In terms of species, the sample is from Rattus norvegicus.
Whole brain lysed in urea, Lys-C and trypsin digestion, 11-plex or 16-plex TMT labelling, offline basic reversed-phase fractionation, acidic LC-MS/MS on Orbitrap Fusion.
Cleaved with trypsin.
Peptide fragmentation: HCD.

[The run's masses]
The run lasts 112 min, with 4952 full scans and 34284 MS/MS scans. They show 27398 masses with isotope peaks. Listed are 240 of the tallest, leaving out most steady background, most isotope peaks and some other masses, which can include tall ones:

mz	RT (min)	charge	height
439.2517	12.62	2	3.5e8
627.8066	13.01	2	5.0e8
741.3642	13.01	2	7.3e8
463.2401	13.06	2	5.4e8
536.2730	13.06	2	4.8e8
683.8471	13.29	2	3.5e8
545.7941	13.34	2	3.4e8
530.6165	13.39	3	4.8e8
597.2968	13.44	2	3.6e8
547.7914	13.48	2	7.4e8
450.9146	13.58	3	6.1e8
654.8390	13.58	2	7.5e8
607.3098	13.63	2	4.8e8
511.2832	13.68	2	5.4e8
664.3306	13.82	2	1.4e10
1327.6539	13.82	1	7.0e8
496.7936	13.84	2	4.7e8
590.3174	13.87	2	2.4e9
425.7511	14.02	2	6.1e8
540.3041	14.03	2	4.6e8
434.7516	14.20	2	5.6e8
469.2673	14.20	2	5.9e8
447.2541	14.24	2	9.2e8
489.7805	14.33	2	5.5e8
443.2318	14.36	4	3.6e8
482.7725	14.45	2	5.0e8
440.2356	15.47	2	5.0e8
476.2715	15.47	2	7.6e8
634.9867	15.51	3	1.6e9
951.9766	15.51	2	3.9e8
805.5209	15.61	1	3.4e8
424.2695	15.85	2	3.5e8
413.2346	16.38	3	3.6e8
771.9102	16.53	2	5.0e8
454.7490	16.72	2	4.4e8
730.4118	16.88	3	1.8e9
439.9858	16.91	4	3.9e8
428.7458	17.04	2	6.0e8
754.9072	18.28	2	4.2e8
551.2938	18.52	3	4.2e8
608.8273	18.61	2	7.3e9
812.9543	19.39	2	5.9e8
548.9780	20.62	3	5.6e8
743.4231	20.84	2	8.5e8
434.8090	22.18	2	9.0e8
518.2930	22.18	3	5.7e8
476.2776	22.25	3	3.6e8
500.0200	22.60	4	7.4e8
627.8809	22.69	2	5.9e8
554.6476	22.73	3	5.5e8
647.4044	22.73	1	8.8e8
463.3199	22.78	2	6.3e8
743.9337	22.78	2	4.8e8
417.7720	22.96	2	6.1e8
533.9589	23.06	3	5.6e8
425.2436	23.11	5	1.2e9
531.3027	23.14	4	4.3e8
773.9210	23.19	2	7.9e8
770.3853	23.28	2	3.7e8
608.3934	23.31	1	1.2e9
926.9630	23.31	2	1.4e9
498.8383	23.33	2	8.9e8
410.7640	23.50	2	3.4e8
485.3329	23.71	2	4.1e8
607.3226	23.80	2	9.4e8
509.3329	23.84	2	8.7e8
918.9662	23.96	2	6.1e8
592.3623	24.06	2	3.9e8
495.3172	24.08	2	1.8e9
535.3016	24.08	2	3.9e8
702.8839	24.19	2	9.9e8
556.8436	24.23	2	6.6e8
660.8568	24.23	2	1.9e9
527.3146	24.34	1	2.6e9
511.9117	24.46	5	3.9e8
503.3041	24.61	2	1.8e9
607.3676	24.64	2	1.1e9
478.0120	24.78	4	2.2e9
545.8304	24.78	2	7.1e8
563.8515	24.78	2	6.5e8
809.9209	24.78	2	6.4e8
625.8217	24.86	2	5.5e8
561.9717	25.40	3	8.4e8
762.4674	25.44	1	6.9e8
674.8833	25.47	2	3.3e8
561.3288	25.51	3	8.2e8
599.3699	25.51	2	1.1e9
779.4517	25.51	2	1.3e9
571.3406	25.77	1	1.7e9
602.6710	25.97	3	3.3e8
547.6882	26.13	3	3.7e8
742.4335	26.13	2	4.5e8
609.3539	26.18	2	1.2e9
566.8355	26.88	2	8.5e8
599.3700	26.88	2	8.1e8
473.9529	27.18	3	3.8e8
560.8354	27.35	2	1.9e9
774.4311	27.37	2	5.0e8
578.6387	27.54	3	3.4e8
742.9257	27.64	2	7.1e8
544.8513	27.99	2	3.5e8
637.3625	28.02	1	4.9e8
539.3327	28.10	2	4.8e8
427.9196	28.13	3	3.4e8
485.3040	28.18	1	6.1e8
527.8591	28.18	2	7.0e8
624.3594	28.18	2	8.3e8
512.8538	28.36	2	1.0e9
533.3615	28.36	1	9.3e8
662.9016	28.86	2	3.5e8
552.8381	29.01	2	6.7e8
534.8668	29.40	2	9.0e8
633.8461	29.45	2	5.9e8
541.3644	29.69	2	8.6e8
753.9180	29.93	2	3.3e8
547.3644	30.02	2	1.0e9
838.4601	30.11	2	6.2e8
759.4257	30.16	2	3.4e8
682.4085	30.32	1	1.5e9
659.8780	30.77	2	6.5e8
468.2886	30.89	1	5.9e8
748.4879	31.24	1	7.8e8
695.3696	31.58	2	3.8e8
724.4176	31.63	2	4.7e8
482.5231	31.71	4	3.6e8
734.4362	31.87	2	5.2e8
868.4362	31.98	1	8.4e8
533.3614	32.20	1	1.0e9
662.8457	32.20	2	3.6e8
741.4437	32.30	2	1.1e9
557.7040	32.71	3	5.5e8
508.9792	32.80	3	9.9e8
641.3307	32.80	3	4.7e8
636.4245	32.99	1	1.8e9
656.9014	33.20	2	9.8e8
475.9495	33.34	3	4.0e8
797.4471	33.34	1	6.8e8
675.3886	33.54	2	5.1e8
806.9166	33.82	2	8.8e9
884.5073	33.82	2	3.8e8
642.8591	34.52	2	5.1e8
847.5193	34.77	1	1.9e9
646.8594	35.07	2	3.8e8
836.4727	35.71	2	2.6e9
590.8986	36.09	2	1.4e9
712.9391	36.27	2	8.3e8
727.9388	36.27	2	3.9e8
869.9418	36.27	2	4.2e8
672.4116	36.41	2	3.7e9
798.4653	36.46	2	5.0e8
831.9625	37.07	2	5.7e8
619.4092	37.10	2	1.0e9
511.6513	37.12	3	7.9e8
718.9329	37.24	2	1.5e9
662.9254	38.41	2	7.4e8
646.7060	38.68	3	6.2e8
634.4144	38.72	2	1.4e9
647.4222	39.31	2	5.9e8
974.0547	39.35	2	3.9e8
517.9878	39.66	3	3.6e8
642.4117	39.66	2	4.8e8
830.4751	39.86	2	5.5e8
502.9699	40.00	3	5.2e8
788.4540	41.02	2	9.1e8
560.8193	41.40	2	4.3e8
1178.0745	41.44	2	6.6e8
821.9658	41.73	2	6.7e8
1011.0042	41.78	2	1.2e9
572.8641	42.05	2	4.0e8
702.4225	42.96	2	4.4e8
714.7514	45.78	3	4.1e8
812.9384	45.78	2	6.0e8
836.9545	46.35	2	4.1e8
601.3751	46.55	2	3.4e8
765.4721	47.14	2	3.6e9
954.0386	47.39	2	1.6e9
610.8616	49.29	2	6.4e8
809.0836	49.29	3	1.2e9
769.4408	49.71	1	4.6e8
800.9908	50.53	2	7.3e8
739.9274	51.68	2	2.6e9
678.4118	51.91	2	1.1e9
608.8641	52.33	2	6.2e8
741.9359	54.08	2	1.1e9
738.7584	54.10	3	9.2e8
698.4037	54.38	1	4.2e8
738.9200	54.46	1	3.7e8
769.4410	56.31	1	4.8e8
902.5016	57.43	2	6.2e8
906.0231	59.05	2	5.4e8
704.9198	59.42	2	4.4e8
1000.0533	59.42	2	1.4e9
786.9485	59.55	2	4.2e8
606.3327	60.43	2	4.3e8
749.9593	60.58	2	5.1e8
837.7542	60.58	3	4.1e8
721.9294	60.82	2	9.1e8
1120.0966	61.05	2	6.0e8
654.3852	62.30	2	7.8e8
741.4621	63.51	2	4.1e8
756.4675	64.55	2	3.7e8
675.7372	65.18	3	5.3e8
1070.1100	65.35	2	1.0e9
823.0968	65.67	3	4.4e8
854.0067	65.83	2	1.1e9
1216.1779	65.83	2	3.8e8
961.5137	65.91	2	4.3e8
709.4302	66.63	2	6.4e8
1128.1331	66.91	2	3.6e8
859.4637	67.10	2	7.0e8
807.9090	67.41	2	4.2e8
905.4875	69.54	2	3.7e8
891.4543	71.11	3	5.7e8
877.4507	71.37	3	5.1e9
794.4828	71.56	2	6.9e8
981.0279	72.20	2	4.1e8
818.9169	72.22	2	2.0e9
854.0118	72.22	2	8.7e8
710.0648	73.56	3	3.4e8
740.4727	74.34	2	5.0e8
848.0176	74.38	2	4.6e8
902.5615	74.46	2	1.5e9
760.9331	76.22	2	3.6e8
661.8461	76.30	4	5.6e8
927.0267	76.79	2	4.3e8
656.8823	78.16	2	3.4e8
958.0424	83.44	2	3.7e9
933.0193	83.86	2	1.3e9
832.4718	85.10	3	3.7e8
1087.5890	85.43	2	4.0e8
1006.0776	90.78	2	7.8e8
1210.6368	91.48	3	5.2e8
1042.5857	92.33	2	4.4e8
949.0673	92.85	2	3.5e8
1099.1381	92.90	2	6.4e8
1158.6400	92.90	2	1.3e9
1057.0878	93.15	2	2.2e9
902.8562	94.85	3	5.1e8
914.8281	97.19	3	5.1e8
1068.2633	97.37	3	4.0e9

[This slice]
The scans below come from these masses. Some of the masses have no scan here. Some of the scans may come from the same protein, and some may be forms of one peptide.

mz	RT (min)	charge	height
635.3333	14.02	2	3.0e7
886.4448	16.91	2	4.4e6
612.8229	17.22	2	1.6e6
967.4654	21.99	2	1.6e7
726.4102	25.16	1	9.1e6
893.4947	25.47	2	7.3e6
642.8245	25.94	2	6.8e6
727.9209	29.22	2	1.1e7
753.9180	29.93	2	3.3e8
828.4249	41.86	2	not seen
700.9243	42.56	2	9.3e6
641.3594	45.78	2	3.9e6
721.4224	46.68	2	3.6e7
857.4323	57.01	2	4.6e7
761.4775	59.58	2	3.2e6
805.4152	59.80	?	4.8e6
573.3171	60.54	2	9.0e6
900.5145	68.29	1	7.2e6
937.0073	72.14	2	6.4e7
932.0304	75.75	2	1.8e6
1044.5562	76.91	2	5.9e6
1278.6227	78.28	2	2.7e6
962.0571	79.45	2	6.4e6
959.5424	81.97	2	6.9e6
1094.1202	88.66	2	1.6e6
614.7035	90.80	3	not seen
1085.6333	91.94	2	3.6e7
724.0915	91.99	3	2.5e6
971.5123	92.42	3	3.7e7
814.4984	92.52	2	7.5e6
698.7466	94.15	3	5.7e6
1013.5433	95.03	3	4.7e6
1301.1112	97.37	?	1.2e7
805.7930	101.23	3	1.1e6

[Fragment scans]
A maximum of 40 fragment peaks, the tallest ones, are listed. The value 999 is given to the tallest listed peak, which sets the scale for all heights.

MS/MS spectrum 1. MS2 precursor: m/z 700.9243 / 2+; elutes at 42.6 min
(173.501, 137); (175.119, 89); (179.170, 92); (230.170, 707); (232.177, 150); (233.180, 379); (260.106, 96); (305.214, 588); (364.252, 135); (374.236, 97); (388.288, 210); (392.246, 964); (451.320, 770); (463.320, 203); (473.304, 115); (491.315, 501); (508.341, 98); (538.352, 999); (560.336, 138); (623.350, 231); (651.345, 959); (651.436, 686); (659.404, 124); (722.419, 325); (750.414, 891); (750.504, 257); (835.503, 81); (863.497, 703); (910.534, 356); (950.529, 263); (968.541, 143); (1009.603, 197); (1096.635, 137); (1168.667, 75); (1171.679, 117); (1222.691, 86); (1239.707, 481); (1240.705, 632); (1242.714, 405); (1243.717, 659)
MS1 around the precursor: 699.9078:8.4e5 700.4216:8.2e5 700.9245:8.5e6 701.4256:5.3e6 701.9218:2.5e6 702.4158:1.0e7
Likeliest peptide: (+304.21)-SVC(+57.02)VLSK(+304.21)
ID confidence: 0.99
From: AVL9 cell migration associated (Avl9, A0ABK0LC07)
Identified fragments: 451.320 = y1, 538.352 = y2, 651.436 = y3, 750.504 = y4, 910.534 = y5, 1009.603 = y6, 392.246 = b1, 491.315 = b2, 651.345 = b3, 750.414 = b4, 863.497 = b5, 950.529 = b6, 473.304 = b2-H2O, 364.252 = a1, 463.320 = a2, 623.350 = a3, 722.419 = a4, 835.503 = a5, 260.106 = int(VC(+57.02)), 305.214 = whole tag

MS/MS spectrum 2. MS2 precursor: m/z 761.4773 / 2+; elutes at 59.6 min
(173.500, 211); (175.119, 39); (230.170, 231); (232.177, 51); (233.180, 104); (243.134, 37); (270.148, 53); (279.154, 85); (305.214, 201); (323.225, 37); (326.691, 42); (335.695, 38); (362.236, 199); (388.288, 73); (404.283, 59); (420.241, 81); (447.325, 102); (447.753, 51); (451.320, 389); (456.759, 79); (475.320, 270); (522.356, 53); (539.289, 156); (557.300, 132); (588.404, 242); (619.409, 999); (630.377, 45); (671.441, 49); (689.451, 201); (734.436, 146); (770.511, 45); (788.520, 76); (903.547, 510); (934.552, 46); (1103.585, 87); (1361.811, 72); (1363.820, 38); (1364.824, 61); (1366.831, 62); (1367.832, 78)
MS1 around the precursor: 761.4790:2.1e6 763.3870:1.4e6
Likeliest peptide: (+304.21)-GLLTVDPAK(+304.21)
ID confidence: 0.99
From: Ribosomal protein S6 kinase (Rps6ka4, D3ZSB7)
Identified fragments: 451.320 = y1, 522.356 = y2, 619.409 = y3, 734.436 = y4, 934.552 = y6, 362.236 = b1, 475.320 = b2, 588.404 = b3, 689.451 = b4, 788.520 = b5, 903.547 = b6, 671.441 = b4-H2O, 770.511 = b5-H2O, 447.325 = a2, 305.214 = whole tag

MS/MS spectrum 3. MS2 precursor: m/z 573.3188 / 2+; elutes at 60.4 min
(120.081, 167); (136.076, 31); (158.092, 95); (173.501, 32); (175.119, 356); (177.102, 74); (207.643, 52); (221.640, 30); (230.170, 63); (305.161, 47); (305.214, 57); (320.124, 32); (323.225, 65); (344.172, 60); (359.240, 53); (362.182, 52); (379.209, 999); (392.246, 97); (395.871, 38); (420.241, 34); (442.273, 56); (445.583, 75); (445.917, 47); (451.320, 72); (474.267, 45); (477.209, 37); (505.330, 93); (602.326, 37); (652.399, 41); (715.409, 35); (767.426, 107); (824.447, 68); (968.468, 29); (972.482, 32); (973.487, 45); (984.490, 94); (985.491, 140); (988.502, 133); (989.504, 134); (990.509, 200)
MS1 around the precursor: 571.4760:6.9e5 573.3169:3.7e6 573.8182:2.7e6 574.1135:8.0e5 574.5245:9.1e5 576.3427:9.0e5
Likeliest peptide: (+304.21)-SIFDGFR
ID confidence: 0.99
From: UBX domain-containing protein 7 (Ubxn7, A6IRS3)
Identified fragments: 175.119 = y1, 379.209 = y3, 392.246 = b1, 505.330 = b2, 652.399 = b3, 767.426 = b4, 824.447 = b5, 158.092 = y1-NH3, 305.161 = y2-NH3, 362.182 = y3-NH3, 477.209 = y4-NH3, 320.124 = int(FDG), 120.081 = Imm-F, 305.214 = whole tag

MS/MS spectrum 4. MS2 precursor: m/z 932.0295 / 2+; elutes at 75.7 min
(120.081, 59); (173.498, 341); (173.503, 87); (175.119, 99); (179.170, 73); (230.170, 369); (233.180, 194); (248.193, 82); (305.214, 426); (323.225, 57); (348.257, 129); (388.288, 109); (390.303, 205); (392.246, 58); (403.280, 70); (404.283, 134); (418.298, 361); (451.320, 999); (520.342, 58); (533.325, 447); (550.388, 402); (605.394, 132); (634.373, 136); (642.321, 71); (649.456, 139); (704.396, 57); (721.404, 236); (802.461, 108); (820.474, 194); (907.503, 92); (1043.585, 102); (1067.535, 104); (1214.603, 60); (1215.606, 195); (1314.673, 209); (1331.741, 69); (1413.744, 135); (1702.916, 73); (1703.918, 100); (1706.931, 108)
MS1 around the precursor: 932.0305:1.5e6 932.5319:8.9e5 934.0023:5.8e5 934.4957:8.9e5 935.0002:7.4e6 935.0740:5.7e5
Likeliest peptide: (+304.21)-LDTSVSC(+57.02)FVVK(+304.21)
ID confidence: 0.99
From: Similar to UV radiation resistance associated, isoform CRA_d (Uvrag, A6I6F4)
Identified fragments: 451.320 = y1, 550.388 = y2, 649.456 = y3, 1043.585 = y6, 418.298 = b1, 533.325 = b2, 634.373 = b3, 721.404 = b4, 820.474 = b5, 907.503 = b6, 1067.535 = b7, 1214.603 = b8, 802.461 = b5-H2O, 390.303 = a1, 120.081 = Imm-F, 305.214 = whole tag

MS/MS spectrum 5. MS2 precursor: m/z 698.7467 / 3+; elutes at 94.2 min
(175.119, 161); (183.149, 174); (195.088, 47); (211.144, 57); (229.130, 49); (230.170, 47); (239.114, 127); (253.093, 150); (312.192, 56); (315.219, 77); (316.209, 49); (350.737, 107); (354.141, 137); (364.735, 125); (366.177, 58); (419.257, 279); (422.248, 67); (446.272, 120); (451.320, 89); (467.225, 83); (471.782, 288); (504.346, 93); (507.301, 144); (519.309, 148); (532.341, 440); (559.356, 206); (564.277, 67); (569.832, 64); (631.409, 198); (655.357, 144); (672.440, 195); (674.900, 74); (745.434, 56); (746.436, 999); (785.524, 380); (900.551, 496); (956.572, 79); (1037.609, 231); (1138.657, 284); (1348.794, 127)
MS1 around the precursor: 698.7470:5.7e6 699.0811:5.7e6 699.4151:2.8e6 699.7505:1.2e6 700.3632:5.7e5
Likeliest peptide: (+304.21)-NLVDPITHDLIISLAR
ID confidence: 0.99
From: Leucine rich repeat containing 75A (Lrrc75a, A0ABK0MAP6)
Identified fragments: 175.119 = y1, 446.272 = y4, 559.356 = y5, 672.440 = y6, 785.524 = y7, 900.551 = y8, 1037.609 = y9, 519.309 = y9 2+, 1138.657 = y10, 569.832 = y10 2+, 1348.794 = y12, 674.900 = y12 2+, 419.257 = b1, 532.341 = b2, 631.409 = b3, 746.436 = b4, 956.572 = b6, 655.357 = b9 2+, 229.130 = y2-NH3, 504.346 = a2, 183.149 = int(PI-CO), 211.144 = int(PI), 239.114 = int(TH), 253.093 = int(HD), 312.192 = int(PIT), 354.141 = int(THD), 366.177 = int(HDL), 467.225 = int(ITHD), 564.277 = int(PITHD)

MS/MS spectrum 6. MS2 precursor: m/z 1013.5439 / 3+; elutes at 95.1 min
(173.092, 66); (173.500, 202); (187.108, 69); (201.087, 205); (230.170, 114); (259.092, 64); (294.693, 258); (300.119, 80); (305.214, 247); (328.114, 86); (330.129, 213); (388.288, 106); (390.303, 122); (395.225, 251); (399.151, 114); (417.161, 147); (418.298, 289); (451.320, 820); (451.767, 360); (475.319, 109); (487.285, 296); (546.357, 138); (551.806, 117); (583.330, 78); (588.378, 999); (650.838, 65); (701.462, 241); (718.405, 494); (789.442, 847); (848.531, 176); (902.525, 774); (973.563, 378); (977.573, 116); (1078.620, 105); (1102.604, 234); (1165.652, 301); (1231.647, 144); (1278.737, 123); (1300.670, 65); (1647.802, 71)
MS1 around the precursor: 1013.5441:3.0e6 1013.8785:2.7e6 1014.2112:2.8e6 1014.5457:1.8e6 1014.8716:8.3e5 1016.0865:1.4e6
Likeliest peptide: (+304.21)-LGAGDAIAEESVDDIISTEFIHK(+304.21)
ID confidence: 0.99
From: Mitoguardin 1 (Miga1, A0A0G2K2T2)
Identified fragments: 451.320 = y1, 588.378 = y2, 294.693 = y2 2+, 701.462 = y3, 848.531 = y4, 977.573 = y5, 1078.620 = y6, 1165.652 = y7, 583.330 = y7 2+, 1278.737 = y8, 418.298 = b1, 475.319 = b2, 546.357 = b3, 718.405 = b5, 789.442 = b6, 902.525 = b7, 973.563 = b8, 1102.604 = b9, 1231.647 = b10, 1647.802 = b14, 1300.670 = b11-H2O, 390.303 = a1, 173.092 = int(AE-CO), 187.108 = int(SV), 201.087 = int(AE), 259.092 = int(EE), 330.129 = int(AEE), 417.161 = int(AEES), 305.214 = whole tag

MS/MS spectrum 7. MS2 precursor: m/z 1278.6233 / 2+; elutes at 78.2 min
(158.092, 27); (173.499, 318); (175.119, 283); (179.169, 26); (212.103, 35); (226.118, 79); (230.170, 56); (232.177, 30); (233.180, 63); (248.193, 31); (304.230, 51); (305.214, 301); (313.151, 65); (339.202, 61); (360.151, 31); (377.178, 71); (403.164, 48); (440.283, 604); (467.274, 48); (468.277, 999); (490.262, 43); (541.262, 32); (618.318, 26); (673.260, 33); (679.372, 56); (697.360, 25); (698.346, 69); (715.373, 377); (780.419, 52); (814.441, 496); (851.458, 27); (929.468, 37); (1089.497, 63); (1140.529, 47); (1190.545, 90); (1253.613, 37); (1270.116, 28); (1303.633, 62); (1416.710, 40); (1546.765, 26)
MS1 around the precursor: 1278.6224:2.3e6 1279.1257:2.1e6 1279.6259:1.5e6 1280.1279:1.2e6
Likeliest peptide: (+304.21)-YPNTAC(+57.02)ELLTC(+57.02)DVPQISDR
ID confidence: 0.99
From: Protein phosphatase 6, regulatory subunit 2 (Ppp6r2, A0A0G2JV49)
Identified fragments: 175.119 = y1, 377.178 = y3, 490.262 = y4, 618.318 = y5, 715.373 = y6, 814.441 = y7, 929.468 = y8, 1089.497 = y9, 1190.545 = y10, 1303.633 = y11, 1416.710 = y12, 468.277 = b1, 679.372 = b3, 780.419 = b4, 851.458 = b5, 1140.529 = b7, 1253.613 = b8, 158.092 = y1-NH3, 360.151 = y3-NH3, 697.360 = y6-H2O, 698.346 = y6-NH3, 440.283 = a1, 1270.116 = p-NH3 2+, 212.103 = int(PN), 226.118 = int(PQ), 313.151 = int(PNT), 339.202 = int(PQI), 403.164 = int(C(+57.02)EL), 541.262 = int(PQISD), 673.260 = int(PNTAC(+57.02)E), 305.214 = whole tag

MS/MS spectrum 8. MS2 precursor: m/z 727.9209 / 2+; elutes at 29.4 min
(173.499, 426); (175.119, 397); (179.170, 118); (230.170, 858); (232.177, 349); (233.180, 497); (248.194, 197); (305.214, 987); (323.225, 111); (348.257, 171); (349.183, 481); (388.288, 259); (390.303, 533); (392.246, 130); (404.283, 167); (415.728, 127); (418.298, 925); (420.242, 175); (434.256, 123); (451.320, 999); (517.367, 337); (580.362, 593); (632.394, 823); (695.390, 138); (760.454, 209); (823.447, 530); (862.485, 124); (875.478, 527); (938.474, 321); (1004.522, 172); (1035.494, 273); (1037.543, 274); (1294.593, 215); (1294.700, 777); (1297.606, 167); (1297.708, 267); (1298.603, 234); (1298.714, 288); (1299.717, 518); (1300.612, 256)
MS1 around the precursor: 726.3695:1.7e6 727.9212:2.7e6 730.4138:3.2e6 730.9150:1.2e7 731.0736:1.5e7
Likeliest peptide: (+304.21)-LVDQDEK(+304.21)
ID confidence: 0.99
From: Complement factor I (Cfi, Q9WUW3)
Identified fragments: 451.320 = y1, 580.362 = y2, 695.390 = y3, 823.447 = y4, 938.474 = y5, 1037.543 = y6, 418.298 = b1, 517.367 = b2, 632.394 = b3, 760.454 = b4, 875.478 = b5, 1004.522 = b6, 390.303 = a1, 305.214 = whole tag

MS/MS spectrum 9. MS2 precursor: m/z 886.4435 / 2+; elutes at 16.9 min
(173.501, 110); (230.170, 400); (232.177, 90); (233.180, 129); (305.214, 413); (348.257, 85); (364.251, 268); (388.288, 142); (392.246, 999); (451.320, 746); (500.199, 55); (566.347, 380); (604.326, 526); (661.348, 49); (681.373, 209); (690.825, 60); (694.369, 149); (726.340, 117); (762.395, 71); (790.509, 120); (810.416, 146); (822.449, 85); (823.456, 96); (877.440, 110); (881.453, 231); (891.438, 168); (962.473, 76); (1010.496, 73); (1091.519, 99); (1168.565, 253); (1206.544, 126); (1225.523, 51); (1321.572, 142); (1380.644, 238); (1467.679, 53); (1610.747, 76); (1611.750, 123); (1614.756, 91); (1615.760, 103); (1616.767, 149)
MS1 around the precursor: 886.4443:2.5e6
Likeliest peptide: (+304.21)-SPDGTEAEDDK(+304.21)
ID confidence: 0.99
From: Semaphorin-4D (Sema4d, A0A8I6G5Q1)
Identified fragments: 451.320 = y1, 566.347 = y2, 681.373 = y3, 810.416 = y4, 881.453 = y5, 1010.496 = y6, 1168.565 = y8, 1380.644 = y10, 690.825 = y10 2+, 392.246 = b1, 604.326 = b3, 661.348 = b4, 762.395 = b5, 891.438 = b6, 962.473 = b7, 1091.519 = b8, 1206.544 = b9, 1321.572 = b10, 364.251 = a1, 877.440 = p-H2O 2+, 500.199 = int(PDGTE), 305.214 = whole tag

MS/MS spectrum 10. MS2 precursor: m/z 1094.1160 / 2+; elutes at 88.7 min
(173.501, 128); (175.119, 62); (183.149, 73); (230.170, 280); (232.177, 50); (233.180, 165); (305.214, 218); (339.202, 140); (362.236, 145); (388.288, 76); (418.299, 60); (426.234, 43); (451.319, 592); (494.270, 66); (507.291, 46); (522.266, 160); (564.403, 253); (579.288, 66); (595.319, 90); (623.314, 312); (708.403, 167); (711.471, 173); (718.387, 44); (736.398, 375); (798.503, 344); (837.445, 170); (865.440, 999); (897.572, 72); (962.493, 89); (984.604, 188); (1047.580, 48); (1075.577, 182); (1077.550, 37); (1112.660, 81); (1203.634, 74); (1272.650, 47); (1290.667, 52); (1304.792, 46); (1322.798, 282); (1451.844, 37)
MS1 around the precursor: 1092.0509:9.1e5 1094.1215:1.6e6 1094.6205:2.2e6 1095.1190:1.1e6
Likeliest peptide: (+304.21)-GC(+57.02)TLEPIQSVSFLK(+304.21)
ID confidence: 0.99
From: Basement membrane-specific heparan sulfate proteoglycan core protein (Lama1, D4A409)
Identified fragments: 451.319 = y1, 564.403 = y2, 711.471 = y3, 798.503 = y4, 897.572 = y5, 984.604 = y6, 1112.660 = y7, 1322.798 = y9, 1451.844 = y10, 362.236 = b1, 522.266 = b2, 623.314 = b3, 736.398 = b4, 865.440 = b5, 962.493 = b6, 1075.577 = b7, 1203.634 = b8, 1290.667 = b9, 1304.792 = y9-H2O, 718.387 = b4-H2O, 1272.650 = b9-H2O, 494.270 = a2, 595.319 = a3, 708.403 = a4, 837.445 = a5, 1047.580 = a7, 339.202 = int(PIQ), 426.234 = int(PIQS), 305.214 = whole tag

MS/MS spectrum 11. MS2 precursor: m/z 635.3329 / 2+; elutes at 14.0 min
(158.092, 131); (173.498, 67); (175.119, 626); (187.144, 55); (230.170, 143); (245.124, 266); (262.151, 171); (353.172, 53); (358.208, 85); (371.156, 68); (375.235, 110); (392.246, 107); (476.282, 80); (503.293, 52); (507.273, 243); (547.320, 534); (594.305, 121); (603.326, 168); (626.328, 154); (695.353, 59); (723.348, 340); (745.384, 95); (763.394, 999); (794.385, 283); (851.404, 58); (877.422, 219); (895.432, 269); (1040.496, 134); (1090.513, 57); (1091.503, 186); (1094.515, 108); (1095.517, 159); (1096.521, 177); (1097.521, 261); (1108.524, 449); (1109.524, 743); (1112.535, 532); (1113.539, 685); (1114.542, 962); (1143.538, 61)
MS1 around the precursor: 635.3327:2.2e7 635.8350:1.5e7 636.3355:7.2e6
Likeliest peptide: (+304.21)-SDSEATISR
ID confidence: 0.99
From: Centrosomal protein 170 (Cep170, A0A0G2K315)
Identified fragments: 175.119 = y1, 262.151 = y2, 375.235 = y3, 476.282 = y4, 547.320 = y5, 763.394 = y7, 392.246 = b1, 507.273 = b2, 594.305 = b3, 723.348 = b4, 794.385 = b5, 895.432 = b6, 158.092 = y1-NH3, 245.124 = y2-NH3, 358.208 = y3-NH3, 745.384 = y7-H2O, 877.422 = b6-H2O, 695.353 = a4, 626.328 = p-H2O 2+

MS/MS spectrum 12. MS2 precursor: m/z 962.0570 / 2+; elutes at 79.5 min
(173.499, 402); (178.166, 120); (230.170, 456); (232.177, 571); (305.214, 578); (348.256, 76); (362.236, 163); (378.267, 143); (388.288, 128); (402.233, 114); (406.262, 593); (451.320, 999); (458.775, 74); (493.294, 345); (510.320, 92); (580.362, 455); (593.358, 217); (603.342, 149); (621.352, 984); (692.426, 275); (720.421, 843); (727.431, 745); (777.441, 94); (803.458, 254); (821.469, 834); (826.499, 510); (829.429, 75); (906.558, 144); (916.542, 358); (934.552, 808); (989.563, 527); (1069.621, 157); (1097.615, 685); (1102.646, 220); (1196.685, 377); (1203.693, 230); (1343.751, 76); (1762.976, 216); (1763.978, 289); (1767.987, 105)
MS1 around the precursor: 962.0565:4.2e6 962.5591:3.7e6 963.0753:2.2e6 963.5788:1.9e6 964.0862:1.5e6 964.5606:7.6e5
Likeliest peptide: (+304.21)-TSQVTLYVFEK(+304.21)
ID confidence: 0.99
From: Myelin protein P0 (Mpz, P06907)
Identified fragments: 451.320 = y1, 580.362 = y2, 727.431 = y3, 826.499 = y4, 989.563 = y5, 1102.646 = y6, 1203.693 = y7, 406.262 = b1, 493.294 = b2, 621.352 = b3, 720.421 = b4, 821.469 = b5, 934.552 = b6, 1097.615 = b7, 1196.685 = b8, 1343.751 = b9, 603.342 = b3-H2O, 803.458 = b5-H2O, 916.542 = b6-H2O, 378.267 = a1, 593.358 = a3, 692.426 = a4, 906.558 = a6, 1069.621 = a7, 305.214 = whole tag

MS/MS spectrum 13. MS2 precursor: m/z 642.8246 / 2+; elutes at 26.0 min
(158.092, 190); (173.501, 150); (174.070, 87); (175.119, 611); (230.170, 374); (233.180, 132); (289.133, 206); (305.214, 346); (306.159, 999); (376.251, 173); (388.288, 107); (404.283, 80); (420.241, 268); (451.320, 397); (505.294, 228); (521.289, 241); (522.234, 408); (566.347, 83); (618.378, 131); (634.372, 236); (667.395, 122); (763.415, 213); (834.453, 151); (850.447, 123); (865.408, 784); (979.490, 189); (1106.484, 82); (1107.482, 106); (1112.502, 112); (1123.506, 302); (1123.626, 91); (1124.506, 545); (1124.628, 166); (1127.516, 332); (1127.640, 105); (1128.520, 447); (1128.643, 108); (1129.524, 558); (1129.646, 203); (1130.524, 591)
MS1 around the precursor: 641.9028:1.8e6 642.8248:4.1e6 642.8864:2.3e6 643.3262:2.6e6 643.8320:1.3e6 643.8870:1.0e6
Likeliest peptide: (+304.21)-DTLESEMR
ID confidence: 0.99
From: DnaJ heat shock protein family (Hsp40) member C13 (Dnajc13, A0A8I6AFJ7)
Identified fragments: 175.119 = y1, 306.159 = y2, 522.234 = y4, 865.408 = y7, 420.241 = b1, 521.289 = b2, 634.372 = b3, 763.415 = b4, 850.447 = b5, 979.490 = b6, 158.092 = y1-NH3, 289.133 = y2-NH3, 305.214 = whole tag

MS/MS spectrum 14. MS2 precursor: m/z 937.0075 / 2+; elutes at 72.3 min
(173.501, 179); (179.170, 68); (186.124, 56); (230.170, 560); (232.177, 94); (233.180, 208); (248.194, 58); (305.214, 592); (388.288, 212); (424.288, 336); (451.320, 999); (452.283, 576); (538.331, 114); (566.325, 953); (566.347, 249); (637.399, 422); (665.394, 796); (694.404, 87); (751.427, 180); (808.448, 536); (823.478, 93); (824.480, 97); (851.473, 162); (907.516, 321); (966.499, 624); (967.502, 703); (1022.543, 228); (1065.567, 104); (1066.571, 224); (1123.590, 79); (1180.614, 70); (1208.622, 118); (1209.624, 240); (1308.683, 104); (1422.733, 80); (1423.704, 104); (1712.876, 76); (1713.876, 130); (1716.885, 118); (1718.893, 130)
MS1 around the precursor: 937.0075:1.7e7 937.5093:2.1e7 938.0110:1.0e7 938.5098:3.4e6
Likeliest peptide: (+304.21)-FNVWDVGGQDK(+304.21)
ID confidence: 0.99
From: ADP-ribosylation factor 6 (Arf6, P62332)
Identified fragments: 451.320 = y1, 566.347 = y2, 694.404 = y3, 751.427 = y4, 808.448 = y5, 907.516 = y6, 1022.543 = y7, 1208.622 = y8, 452.283 = b1, 566.325 = b2, 665.394 = b3, 851.473 = b4, 966.499 = b5, 1065.567 = b6, 424.288 = a1, 538.331 = a2, 637.399 = a3, 823.478 = a4, 305.214 = whole tag, 824.480 = a4 M+1, 967.502 = b5 M+1

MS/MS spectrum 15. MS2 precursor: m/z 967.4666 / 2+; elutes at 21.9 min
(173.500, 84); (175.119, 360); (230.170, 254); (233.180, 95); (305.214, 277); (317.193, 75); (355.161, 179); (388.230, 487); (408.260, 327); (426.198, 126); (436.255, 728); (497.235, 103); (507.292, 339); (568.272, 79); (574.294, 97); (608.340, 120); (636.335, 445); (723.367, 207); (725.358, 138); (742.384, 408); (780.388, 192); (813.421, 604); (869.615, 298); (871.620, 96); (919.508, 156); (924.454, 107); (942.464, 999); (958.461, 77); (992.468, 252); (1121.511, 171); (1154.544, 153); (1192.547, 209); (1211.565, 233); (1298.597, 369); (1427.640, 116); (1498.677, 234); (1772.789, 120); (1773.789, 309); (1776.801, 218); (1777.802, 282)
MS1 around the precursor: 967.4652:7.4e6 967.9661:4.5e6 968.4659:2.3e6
Likeliest peptide: (+304.21)-MAESGPDEAPAGEAAAR
ID confidence: 0.99
From: Oxidation resistance protein 1 (Oxr1, Q4V8B0)
Identified fragments: 175.119 = y1, 317.193 = y3, 388.230 = y4, 574.294 = y6, 742.384 = y8, 813.421 = y9, 942.464 = y10, 1154.544 = y12, 1211.565 = y13, 1298.597 = y14, 1427.640 = y15, 1498.677 = y16, 436.255 = b1, 507.292 = b2, 636.335 = b3, 723.367 = b4, 780.388 = b5, 992.468 = b7, 1121.511 = b8, 1192.547 = b9, 725.358 = y8-NH3, 924.454 = y10-H2O, 408.260 = a1, 608.340 = a3, 958.461 = p-H2O 2+, 355.161 = int(PAGE), 426.198 = int(PAGEA), 497.235 = int(PAGEAA), 305.214 = whole tag

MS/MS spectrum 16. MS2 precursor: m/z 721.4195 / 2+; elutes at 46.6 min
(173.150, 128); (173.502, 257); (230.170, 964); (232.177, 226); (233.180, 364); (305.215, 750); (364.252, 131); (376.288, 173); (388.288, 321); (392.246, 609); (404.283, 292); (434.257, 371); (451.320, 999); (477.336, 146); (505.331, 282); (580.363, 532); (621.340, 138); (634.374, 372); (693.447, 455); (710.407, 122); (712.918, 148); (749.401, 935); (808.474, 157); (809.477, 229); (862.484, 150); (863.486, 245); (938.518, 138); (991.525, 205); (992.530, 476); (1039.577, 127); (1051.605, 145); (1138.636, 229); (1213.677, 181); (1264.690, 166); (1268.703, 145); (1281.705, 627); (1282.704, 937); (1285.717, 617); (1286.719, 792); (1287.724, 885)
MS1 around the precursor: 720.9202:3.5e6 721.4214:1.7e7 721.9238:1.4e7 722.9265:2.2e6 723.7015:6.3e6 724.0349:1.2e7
Likeliest peptide: (+304.21)-SLEDLEK(+304.21)
ID confidence: 0.50
Other contenders: (+304.21)-SIEDIEK(+304.21) 0.50
The sequence fits with Ile and with Leu.
From: Inositol polyphosphate-5-phosphatase F (Inpp5f, A0A8I5ZLP4)
Identified fragments, taking the likeliest candidate: 451.320 = y1, 580.363 = y2, 693.447 = y3, 808.474 = y4, 392.246 = b1, 505.331 = b2, 634.374 = b3, 749.401 = b4, 862.484 = b5, 991.525 = b6, 364.252 = a1, 477.336 = a2, 305.215 = whole tag

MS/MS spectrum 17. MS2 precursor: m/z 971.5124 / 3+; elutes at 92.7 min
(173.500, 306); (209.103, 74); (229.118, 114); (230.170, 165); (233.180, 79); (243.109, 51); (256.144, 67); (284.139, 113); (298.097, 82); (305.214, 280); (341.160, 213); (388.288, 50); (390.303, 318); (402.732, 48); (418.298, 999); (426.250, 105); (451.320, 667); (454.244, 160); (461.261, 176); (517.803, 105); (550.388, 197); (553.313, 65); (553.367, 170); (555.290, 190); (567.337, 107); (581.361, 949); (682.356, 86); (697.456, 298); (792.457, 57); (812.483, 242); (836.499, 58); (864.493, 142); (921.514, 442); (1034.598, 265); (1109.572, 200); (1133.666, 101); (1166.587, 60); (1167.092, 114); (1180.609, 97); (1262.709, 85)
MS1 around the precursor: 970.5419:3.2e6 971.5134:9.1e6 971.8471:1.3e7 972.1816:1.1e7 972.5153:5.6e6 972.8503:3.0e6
Likeliest peptide: (+304.21)-LYPWGIVEVENQAHC(+57.02)DFVK(+304.21)
ID confidence: 0.99
From: Septin-5 (Septin5, Q9JJM9)
Identified fragments: 451.320 = y1, 550.388 = y2, 697.456 = y3, 812.483 = y4, 1109.572 = y6, 555.290 = y6 2+, 1180.609 = y7, 1166.587 = y17 2+, 418.298 = b1, 581.361 = b2, 864.493 = b4, 921.514 = b5, 1034.598 = b6, 1133.666 = b7, 1262.709 = b8, 390.303 = a1, 553.367 = a2, 836.499 = a4, 209.103 = int(AH), 229.118 = int(VE), 243.109 = int(NQ), 256.144 = int(PW-CO), 284.139 = int(PW), 298.097 = int(HC(+57.02)), 341.160 = int(PWG), 454.244 = int(PWGI), 553.313 = int(PWGIV), 682.356 = int(PWGIVE), 305.214 = whole tag, 1167.092 = y17 2+ M+1

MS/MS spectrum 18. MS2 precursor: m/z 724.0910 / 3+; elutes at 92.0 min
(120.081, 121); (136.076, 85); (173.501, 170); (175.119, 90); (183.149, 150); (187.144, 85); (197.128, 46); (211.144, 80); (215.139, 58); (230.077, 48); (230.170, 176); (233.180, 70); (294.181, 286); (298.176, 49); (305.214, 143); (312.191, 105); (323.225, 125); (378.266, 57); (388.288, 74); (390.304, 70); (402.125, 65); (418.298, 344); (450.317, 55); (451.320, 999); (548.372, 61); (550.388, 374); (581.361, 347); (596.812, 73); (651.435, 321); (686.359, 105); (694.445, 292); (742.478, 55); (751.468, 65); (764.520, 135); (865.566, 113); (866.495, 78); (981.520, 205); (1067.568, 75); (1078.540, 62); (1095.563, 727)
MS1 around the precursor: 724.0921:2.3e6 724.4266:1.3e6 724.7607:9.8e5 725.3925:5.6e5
Likeliest peptide: (+304.21)-IYIGDDNPLTLTVK(+304.21)
ID confidence: 0.99
From: Integrin subunit alpha V (Itgav, F1LZX9)
Identified fragments: 451.320 = y1, 550.388 = y2, 651.435 = y3, 764.520 = y4, 865.566 = y5, 418.298 = b1, 581.361 = b2, 694.445 = b3, 751.468 = b4, 866.495 = b5, 981.520 = b6, 1095.563 = b7, 1078.540 = b7-NH3, 390.304 = a1, 1067.568 = a7, 183.149 = int(PL-CO), 187.144 = int(LT-CO), 197.128 = int(LT-H2O), 211.144 = int(PL), 215.139 = int(LT), 230.077 = int(DN), 294.181 = int(PLT-H2O), 312.191 = int(PLT), 402.125 = int(GDDN), 136.076 = Imm-Y, 305.214 = whole tag

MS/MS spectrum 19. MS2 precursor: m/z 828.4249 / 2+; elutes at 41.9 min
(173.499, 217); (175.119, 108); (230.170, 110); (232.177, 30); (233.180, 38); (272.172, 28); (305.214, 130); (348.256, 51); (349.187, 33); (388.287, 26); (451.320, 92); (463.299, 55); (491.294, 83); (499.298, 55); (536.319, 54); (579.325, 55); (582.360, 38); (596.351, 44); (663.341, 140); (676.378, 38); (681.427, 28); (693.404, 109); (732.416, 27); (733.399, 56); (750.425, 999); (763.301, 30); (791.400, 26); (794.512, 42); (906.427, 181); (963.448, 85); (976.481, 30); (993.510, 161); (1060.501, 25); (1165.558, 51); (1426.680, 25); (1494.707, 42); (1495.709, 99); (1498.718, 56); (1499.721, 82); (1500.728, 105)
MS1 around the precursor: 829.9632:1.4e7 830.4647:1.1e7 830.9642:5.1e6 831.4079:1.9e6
Likeliest peptide: (+304.21)-WGDQDGPPPGLGR
ID confidence: 0.99
From: E3 ubiquitin-protein ligase HERC2 (Herc2, A0A0G2JUC9)
Identified fragments: 175.119 = y1, 499.298 = y5, 596.351 = y6, 693.404 = y7, 750.425 = y8, 993.510 = y10, 1165.558 = y12, 491.294 = b1, 663.341 = b3, 791.400 = b4, 906.427 = b5, 963.448 = b6, 1060.501 = b7, 579.325 = y6-NH3, 676.378 = y7-NH3, 733.399 = y8-NH3, 976.481 = y10-NH3, 463.299 = a1, 349.187 = int(GPPP), 305.214 = whole tag

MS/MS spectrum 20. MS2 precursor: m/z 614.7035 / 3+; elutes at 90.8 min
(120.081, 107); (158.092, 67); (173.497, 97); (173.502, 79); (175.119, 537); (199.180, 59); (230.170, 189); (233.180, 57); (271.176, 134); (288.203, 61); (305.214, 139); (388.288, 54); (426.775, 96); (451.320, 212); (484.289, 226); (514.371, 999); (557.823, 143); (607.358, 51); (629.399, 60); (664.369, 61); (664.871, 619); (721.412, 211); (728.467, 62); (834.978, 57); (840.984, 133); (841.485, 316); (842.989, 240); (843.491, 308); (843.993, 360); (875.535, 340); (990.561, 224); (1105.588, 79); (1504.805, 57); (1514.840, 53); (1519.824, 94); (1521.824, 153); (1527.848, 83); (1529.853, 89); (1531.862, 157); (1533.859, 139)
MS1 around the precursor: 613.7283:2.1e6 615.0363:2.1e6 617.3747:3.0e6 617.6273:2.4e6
Likeliest peptide: (+304.21)-K(+304.21)DDFVDLLLR
ID confidence: 0.99
From: Protein phosphatase 6, regulatory subunit 1 (Ppp6r1, A0ABK0LTU6)
Identified fragments: 175.119 = y1, 288.203 = y2, 514.371 = y4, 629.399 = y5, 728.467 = y6, 875.535 = y7, 990.561 = y8, 1105.588 = y9, 426.775 = b2 2+, 484.289 = b3 2+, 557.823 = b4 2+, 607.358 = b5 2+, 664.871 = b6 2+, 721.412 = b7 2+, 158.092 = y1-NH3, 271.176 = y2-NH3, 120.081 = Imm-F, 305.214 = whole tag

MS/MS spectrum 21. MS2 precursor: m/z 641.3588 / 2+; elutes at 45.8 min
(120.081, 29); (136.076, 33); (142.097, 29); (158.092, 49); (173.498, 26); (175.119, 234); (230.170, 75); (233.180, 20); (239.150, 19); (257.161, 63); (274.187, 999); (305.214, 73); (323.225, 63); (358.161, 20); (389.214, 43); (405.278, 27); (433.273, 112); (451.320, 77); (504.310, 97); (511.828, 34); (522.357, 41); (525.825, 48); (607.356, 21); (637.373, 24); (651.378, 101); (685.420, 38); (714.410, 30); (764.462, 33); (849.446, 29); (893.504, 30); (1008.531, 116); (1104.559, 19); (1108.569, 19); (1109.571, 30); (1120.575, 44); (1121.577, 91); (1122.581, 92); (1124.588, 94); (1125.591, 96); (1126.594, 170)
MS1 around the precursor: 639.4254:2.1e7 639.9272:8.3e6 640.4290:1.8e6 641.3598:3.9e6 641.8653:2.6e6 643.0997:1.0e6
Likeliest peptide: (+304.21)-QAFLEDVR
ID confidence: 0.99
From: 6-phosphogluconate dehydrogenase, decarboxylating (Pgd, P85968)
Identified fragments: 175.119 = y1, 274.187 = y2, 389.214 = y3, 849.446 = y7, 433.273 = b1, 504.310 = b2, 651.378 = b3, 764.462 = b4, 893.504 = b5, 1008.531 = b6, 158.092 = y1-NH3, 257.161 = y2-NH3, 405.278 = a1, 358.161 = int(LED), 120.081 = Imm-F, 305.214 = whole tag

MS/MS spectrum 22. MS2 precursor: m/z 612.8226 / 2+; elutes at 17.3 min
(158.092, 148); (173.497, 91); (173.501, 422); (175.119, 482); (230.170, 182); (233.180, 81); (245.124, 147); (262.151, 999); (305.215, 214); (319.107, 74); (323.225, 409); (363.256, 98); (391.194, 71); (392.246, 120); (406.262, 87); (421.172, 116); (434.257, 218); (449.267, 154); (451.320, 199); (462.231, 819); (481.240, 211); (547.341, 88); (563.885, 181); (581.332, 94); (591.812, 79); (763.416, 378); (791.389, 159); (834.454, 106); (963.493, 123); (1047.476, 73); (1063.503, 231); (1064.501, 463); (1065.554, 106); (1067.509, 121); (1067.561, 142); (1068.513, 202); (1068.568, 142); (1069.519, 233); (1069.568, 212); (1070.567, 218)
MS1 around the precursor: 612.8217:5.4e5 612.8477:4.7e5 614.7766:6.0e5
Likeliest peptide: (+304.21)-ELTDAESR
ID confidence: 0.99
From: Transcription factor EB (Tfeb, A0A8I6ATP3)
Identified fragments: 175.119 = y1, 262.151 = y2, 391.194 = y3, 462.231 = y4, 791.389 = y7, 434.257 = b1, 547.341 = b2, 763.416 = b4, 834.454 = b5, 963.493 = b6, 158.092 = y1-NH3, 245.124 = y2-NH3, 406.262 = a1, 305.215 = whole tag

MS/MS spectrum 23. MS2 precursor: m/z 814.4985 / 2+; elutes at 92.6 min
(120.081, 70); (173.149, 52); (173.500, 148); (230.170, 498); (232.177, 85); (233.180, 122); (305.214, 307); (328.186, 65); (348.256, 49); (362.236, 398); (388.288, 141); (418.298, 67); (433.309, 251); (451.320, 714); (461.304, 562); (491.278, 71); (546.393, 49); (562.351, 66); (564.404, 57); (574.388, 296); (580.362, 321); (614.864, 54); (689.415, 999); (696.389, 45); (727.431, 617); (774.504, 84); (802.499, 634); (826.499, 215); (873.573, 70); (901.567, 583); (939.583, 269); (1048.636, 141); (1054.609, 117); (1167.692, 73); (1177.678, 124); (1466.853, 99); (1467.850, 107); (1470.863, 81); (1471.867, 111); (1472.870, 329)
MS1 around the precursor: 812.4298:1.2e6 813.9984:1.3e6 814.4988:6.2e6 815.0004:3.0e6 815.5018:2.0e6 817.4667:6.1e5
Likeliest peptide: (+304.21)-GVIDLVFEK(+304.21)
ID confidence: 0.99
From: Eukaryotic translation initiation factor 4 gamma, 3 (Eif4g3, A0A8I6A378)
Identified fragments: 451.320 = y1, 580.362 = y2, 727.431 = y3, 826.499 = y4, 939.583 = y5, 1054.609 = y6, 1167.692 = y7, 362.236 = b1, 461.304 = b2, 574.388 = b3, 689.415 = b4, 802.499 = b5, 901.567 = b6, 1048.636 = b7, 1177.678 = b8, 562.351 = y2-H2O, 433.309 = a2, 546.393 = a3, 774.504 = a5, 873.573 = a6, 328.186 = int(VID), 120.081 = Imm-F, 305.214 = whole tag

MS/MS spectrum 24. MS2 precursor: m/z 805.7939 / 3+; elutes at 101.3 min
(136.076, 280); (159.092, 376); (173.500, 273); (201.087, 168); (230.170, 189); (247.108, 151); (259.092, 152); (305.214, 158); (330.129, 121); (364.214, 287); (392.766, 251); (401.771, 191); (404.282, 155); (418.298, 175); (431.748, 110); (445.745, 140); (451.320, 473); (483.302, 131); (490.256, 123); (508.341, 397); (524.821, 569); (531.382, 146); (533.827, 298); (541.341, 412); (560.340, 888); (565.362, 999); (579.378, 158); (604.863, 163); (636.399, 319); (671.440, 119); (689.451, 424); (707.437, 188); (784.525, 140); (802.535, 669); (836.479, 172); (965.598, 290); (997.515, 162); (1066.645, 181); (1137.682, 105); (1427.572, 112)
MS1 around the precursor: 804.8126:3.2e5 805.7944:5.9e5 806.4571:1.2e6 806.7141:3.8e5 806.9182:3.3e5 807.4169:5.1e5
Likeliest peptide: (+304.21)-LLGTIYTAAEEIEAAGGK(+304.21)
ID confidence: 0.99
From: Hydroxysteroid dehydrogenase-like protein 2 (Hsdl2, Q4V8F9)
Identified fragments: 451.320 = y1, 508.341 = y2, 565.362 = y3, 636.399 = y4, 707.437 = y5, 836.479 = y6, 418.298 = b1, 531.382 = b2, 689.451 = b4, 802.535 = b5, 965.598 = b6, 1066.645 = b7, 1137.682 = b8, 671.440 = b4-H2O, 784.525 = b5-H2O, 201.087 = int(AE), 259.092 = int(EE), 330.129 = int(AEE), 136.076 = Imm-Y, 305.214 = whole tag

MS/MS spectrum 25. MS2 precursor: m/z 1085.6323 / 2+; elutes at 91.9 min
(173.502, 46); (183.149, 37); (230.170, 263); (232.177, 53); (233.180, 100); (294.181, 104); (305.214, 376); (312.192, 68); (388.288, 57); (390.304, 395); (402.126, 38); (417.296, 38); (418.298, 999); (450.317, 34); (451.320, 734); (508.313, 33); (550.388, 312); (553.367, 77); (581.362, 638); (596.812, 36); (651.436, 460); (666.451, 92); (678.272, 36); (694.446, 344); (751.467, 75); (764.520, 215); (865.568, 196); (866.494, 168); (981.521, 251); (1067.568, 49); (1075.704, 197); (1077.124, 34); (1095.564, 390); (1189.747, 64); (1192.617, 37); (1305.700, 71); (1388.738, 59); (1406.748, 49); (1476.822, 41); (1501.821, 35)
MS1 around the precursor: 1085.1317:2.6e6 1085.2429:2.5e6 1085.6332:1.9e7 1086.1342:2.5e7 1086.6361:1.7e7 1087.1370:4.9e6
Same neutral mass as scan 18, in a different charge state and at about the same time. Recurring here: that scan's b5, b6, b7, y1, y2, y3, y4 and y5.
Likeliest peptide: (+304.21)-IYIGDDNPLTLTVK(+304.21)
ID confidence: 0.99
From: Integrin subunit alpha V (Itgav, F1LZX9)
Identified fragments: 451.320 = y1, 550.388 = y2, 651.436 = y3, 764.520 = y4, 865.568 = y5, 1075.704 = y7, 1189.747 = y8, 1476.822 = y11, 418.298 = b1, 581.362 = b2, 694.446 = b3, 751.467 = b4, 866.494 = b5, 981.521 = b6, 1095.564 = b7, 1192.617 = b8, 1305.700 = b9, 1406.748 = b10, 1388.738 = b10-H2O, 1501.821 = b11-H2O, 390.304 = a1, 553.367 = a2, 666.451 = a3, 1067.568 = a7, 1077.124 = p-NH3 2+, 294.181 = int(PLT-H2O), 312.192 = int(PLT), 402.126 = int(GDDN), 305.214 = whole tag

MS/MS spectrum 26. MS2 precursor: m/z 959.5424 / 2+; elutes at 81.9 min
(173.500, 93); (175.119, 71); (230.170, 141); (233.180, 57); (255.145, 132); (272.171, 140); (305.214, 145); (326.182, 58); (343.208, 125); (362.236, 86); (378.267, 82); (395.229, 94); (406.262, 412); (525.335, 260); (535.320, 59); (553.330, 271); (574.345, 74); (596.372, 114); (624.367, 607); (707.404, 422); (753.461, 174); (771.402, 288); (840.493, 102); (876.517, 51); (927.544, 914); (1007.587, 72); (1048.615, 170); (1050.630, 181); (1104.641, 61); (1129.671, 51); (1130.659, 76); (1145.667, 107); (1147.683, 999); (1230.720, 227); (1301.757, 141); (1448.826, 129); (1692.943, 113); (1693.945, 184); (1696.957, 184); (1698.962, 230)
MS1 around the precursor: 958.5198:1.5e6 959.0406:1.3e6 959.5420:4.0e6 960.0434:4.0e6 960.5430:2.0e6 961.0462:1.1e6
Likeliest peptide: (+304.21)-TFAM(+15.99)PPLSPSLIAPR
ID confidence: 0.99
From: Intercellular adhesion molecule 5 (Icam5, D4A435)
Identified fragments: 175.119 = y1, 272.171 = y2, 343.208 = y3, 753.461 = y7, 840.493 = y8, 1050.630 = y10, 1147.683 = y11, 574.345 = y11 2+, 406.262 = b1, 553.330 = b2, 624.367 = b3, 771.402 = b4, 255.145 = y2-NH3, 326.182 = y3-NH3, 1129.671 = y11-H2O, 1130.659 = y11-NH3, 1230.720 = y12-CH4SO, 1301.757 = y13-CH4SO, 1448.826 = y14-CH4SO, 535.320 = b2-H2O, 707.404 = b4-CH4SO, 378.267 = a1, 525.335 = a2, 596.372 = a3, 927.544 = p-CH4SO 2+, 395.229 = int(PPLS), 305.214 = whole tag

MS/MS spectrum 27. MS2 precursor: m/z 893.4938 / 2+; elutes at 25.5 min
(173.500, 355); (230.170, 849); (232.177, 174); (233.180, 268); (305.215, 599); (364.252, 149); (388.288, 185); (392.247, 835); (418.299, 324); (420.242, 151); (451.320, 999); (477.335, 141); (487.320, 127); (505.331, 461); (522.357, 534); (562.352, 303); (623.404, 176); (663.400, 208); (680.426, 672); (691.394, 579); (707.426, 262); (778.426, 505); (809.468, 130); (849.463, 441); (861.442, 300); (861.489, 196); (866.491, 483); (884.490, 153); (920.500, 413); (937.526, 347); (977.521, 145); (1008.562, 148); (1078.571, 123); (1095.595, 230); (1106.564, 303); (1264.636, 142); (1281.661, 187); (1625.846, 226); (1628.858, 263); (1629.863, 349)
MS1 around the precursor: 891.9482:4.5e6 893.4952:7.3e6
Likeliest peptide: (+304.21)-SLGESAAGEGTAK(+304.21)
ID confidence: 0.99
From: Ribonuclease P protein subunit p25 (Rpp25, Q5PPN2)
Identified fragments: 451.320 = y1, 522.357 = y2, 623.404 = y3, 680.426 = y4, 809.468 = y5, 866.491 = y6, 937.526 = y7, 1008.562 = y8, 1095.595 = y9, 1281.661 = y11, 392.247 = b1, 505.331 = b2, 562.352 = b3, 691.394 = b4, 778.426 = b5, 849.463 = b6, 920.500 = b7, 977.521 = b8, 1106.564 = b9, 1264.636 = b11, 663.400 = y4-NH3, 1078.571 = y9-NH3, 487.320 = b2-H2O, 364.252 = a1, 477.335 = a2, 884.490 = p-H2O 2+, 305.215 = whole tag

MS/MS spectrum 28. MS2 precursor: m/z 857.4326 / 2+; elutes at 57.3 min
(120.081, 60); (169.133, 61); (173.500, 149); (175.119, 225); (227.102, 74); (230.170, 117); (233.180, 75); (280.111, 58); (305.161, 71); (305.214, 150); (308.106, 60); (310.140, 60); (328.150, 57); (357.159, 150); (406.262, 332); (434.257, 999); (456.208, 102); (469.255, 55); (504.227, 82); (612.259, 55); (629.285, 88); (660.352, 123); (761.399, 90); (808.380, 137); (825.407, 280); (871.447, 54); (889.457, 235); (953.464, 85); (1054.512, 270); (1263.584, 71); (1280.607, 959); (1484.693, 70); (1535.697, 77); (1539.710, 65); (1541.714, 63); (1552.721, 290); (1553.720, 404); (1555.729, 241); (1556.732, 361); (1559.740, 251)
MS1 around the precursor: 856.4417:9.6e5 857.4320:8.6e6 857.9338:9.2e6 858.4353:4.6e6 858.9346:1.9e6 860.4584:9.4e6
Likeliest peptide: (+304.21)-EPETQPVC(+57.02)FFR
ID confidence: 0.99
From: Intercellular adhesion molecule 5 (Icam5, D4A435)
Identified fragments: 175.119 = y1, 469.255 = y3, 629.285 = y4, 825.407 = y6, 953.464 = y7, 1054.512 = y8, 1280.607 = y10, 434.257 = b1, 660.352 = b3, 761.399 = b4, 889.457 = b5, 305.161 = y2-NH3, 612.259 = y4-NH3, 808.380 = y6-NH3, 1263.584 = y10-NH3, 871.447 = b5-H2O, 406.262 = a1, 227.102 = int(PE), 280.111 = int(C(+57.02)F-CO), 308.106 = int(C(+57.02)F), 310.140 = int(PET-H2O), 328.150 = int(PET), 357.159 = int(PVC(+57.02)), 456.208 = int(PETQ), 504.227 = int(PVC(+57.02)F), 120.081 = Imm-F, 305.214 = whole tag

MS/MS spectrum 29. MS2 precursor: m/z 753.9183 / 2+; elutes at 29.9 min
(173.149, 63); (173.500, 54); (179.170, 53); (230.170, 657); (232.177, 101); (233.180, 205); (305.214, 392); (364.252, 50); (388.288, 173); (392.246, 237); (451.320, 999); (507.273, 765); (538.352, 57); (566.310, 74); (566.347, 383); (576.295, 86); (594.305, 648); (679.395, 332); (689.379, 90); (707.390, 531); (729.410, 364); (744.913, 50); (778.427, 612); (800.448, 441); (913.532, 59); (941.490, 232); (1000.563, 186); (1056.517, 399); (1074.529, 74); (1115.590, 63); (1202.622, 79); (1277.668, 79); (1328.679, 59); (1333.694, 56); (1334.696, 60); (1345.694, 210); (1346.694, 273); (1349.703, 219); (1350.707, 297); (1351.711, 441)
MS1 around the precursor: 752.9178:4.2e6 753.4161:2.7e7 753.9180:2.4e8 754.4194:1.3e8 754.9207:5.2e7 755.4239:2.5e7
Likeliest peptide: (+304.21)-TDEATFSK(+304.21)
ID confidence: 0.40
Other contenders: (+304.21)-SEEYSRK(+304.21) 0.15; (+304.21)-SAFPFSDK(+304.21) 0.10; another sequence or form 0.35
More than one sequence is compatible with the scan.
From: Acylglycerol kinase, mitochondrial (Agk, D3Z9L0), if the peptide is right
Identified fragments, taking the likeliest candidate: 451.320 = y1, 538.352 = y2, 1056.517 = b7, 744.913 = p-H2O 2+, 305.214 = whole tag

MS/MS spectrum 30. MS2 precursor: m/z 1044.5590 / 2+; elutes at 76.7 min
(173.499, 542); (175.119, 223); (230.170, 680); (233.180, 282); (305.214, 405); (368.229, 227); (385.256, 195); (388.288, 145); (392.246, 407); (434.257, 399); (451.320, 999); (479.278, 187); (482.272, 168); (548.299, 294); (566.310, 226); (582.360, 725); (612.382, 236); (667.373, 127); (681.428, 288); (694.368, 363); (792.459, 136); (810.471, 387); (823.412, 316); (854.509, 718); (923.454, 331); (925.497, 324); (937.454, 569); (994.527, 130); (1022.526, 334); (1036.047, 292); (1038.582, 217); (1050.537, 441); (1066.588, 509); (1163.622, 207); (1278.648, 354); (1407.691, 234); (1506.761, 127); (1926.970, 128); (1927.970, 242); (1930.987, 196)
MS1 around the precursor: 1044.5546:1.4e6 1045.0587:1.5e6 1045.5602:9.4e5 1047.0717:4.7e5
Likeliest peptide: (+304.21)-SSSQENLLDEVMK(+304.21)
ID confidence: 0.99
From: Coiled coil domain containing 88A (Ccdc88a, A0ABK0LW68)
Identified fragments: 451.320 = y1, 582.360 = y2, 681.428 = y3, 810.471 = y4, 925.497 = y5, 1038.582 = y6, 392.246 = b1, 479.278 = b2, 566.310 = b3, 694.368 = b4, 823.412 = b5, 937.454 = b6, 1050.537 = b7, 1163.622 = b8, 1278.648 = b9, 1407.691 = b10, 1506.761 = b11, 792.459 = y4-H2O, 548.299 = b3-H2O, 1036.047 = p-NH3 2+, 305.214 = whole tag
Probably co-isolated: (+304.21)-ENFNNVPDLELNPIR [z=2] - 175.119 = y1, 385.256 = y3, 612.382 = y5, 854.509 = y7, 923.454 = b5, 1022.526 = b6, 1066.588 = y9

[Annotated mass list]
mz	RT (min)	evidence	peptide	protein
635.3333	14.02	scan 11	(+304.21)-SDSEATISR	Cep170
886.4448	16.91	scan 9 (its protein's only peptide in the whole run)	(+304.21)-SPDGTEAEDDK(+304.21)	Sema4d (rests on one peptide)
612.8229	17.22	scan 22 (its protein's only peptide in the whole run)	(+304.21)-ELTDAESR	Tfeb (rests on one peptide)
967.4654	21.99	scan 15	(+304.21)-MAESGPDEAPAGEAAAR	Oxr1
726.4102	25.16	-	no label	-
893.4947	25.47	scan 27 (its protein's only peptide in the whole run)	(+304.21)-SLGESAAGEGTAK(+304.21)	Rpp25 (rests on one peptide)
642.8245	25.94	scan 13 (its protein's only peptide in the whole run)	(+304.21)-DTLESEMR	Dnajc13 (rests on one peptide)
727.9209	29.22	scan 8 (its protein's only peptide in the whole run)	(+304.21)-LVDQDEK(+304.21)	Cfi (rests on one peptide)
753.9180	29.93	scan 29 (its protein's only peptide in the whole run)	(+304.21)-TDEATFSK(+304.21) (only a guess)	Agk, if the peptide is right (rests on one peptide)
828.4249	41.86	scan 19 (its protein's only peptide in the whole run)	(+304.21)-WGDQDGPPPGLGR	Herc2 (rests on one peptide)
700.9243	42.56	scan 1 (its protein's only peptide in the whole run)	(+304.21)-SVC(+57.02)VLSK(+304.21)	Avl9 (rests on one peptide)
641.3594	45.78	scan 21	(+304.21)-QAFLEDVR	Pgd
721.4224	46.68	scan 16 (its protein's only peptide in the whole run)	(+304.21)-SLEDLEK(+304.21) (I or L uncertain)	Inpp5f (rests on one peptide)
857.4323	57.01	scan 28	(+304.21)-EPETQPVC(+57.02)FFR	Icam5
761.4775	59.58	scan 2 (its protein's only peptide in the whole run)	(+304.21)-GLLTVDPAK(+304.21)	Rps6ka4 (rests on one peptide)
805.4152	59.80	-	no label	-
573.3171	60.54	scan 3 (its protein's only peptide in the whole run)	(+304.21)-SIFDGFR	Ubxn7 (rests on one peptide)
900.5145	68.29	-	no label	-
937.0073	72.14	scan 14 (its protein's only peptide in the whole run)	(+304.21)-FNVWDVGGQDK(+304.21)	Arf6 (rests on one peptide)
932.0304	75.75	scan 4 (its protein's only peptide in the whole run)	(+304.21)-LDTSVSC(+57.02)FVVK(+304.21)	Uvrag (rests on one peptide)
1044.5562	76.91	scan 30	(+304.21)-SSSQENLLDEVMK(+304.21)	Ccdc88a
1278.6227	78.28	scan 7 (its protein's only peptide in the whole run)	(+304.21)-YPNTAC(+57.02)ELLTC(+57.02)DVPQISDR	Ppp6r2 (rests on one peptide)
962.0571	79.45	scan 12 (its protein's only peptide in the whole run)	(+304.21)-TSQVTLYVFEK(+304.21)	Mpz (rests on one peptide)
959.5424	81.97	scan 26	(+304.21)-TFAM(+15.99)PPLSPSLIAPR	Icam5
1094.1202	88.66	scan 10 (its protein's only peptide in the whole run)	(+304.21)-GC(+57.02)TLEPIQSVSFLK(+304.21)	Lama1 (rests on one peptide)
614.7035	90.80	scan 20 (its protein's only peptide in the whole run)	(+304.21)-K(+304.21)DDFVDLLLR	Ppp6r1 (rests on one peptide)
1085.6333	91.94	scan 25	(+304.21)-IYIGDDNPLTLTVK(+304.21)	Itgav
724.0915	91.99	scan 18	(+304.21)-IYIGDDNPLTLTVK(+304.21)	Itgav
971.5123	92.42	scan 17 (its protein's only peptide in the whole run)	(+304.21)-LYPWGIVEVENQAHC(+57.02)DFVK(+304.21)	Septin5 (rests on one peptide)
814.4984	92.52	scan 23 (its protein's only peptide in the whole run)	(+304.21)-GVIDLVFEK(+304.21)	Eif4g3 (rests on one peptide)
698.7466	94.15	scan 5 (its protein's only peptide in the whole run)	(+304.21)-NLVDPITHDLIISLAR	Lrrc75a (rests on one peptide)
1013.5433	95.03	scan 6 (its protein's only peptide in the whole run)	(+304.21)-LGAGDAIAEESVDDIISTEFIHK(+304.21)	Miga1 (rests on one peptide)
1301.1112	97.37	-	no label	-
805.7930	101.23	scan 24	(+304.21)-LLGTIYTAAEEIEAAGGK(+304.21)	Hsdl2

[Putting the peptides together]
- Scans 26 and 28: 2 peptides of Intercellular adhesion molecule 5 (Icam5, D4A435). These scans cover residues 92-102 and 223-237 of its 917 residues.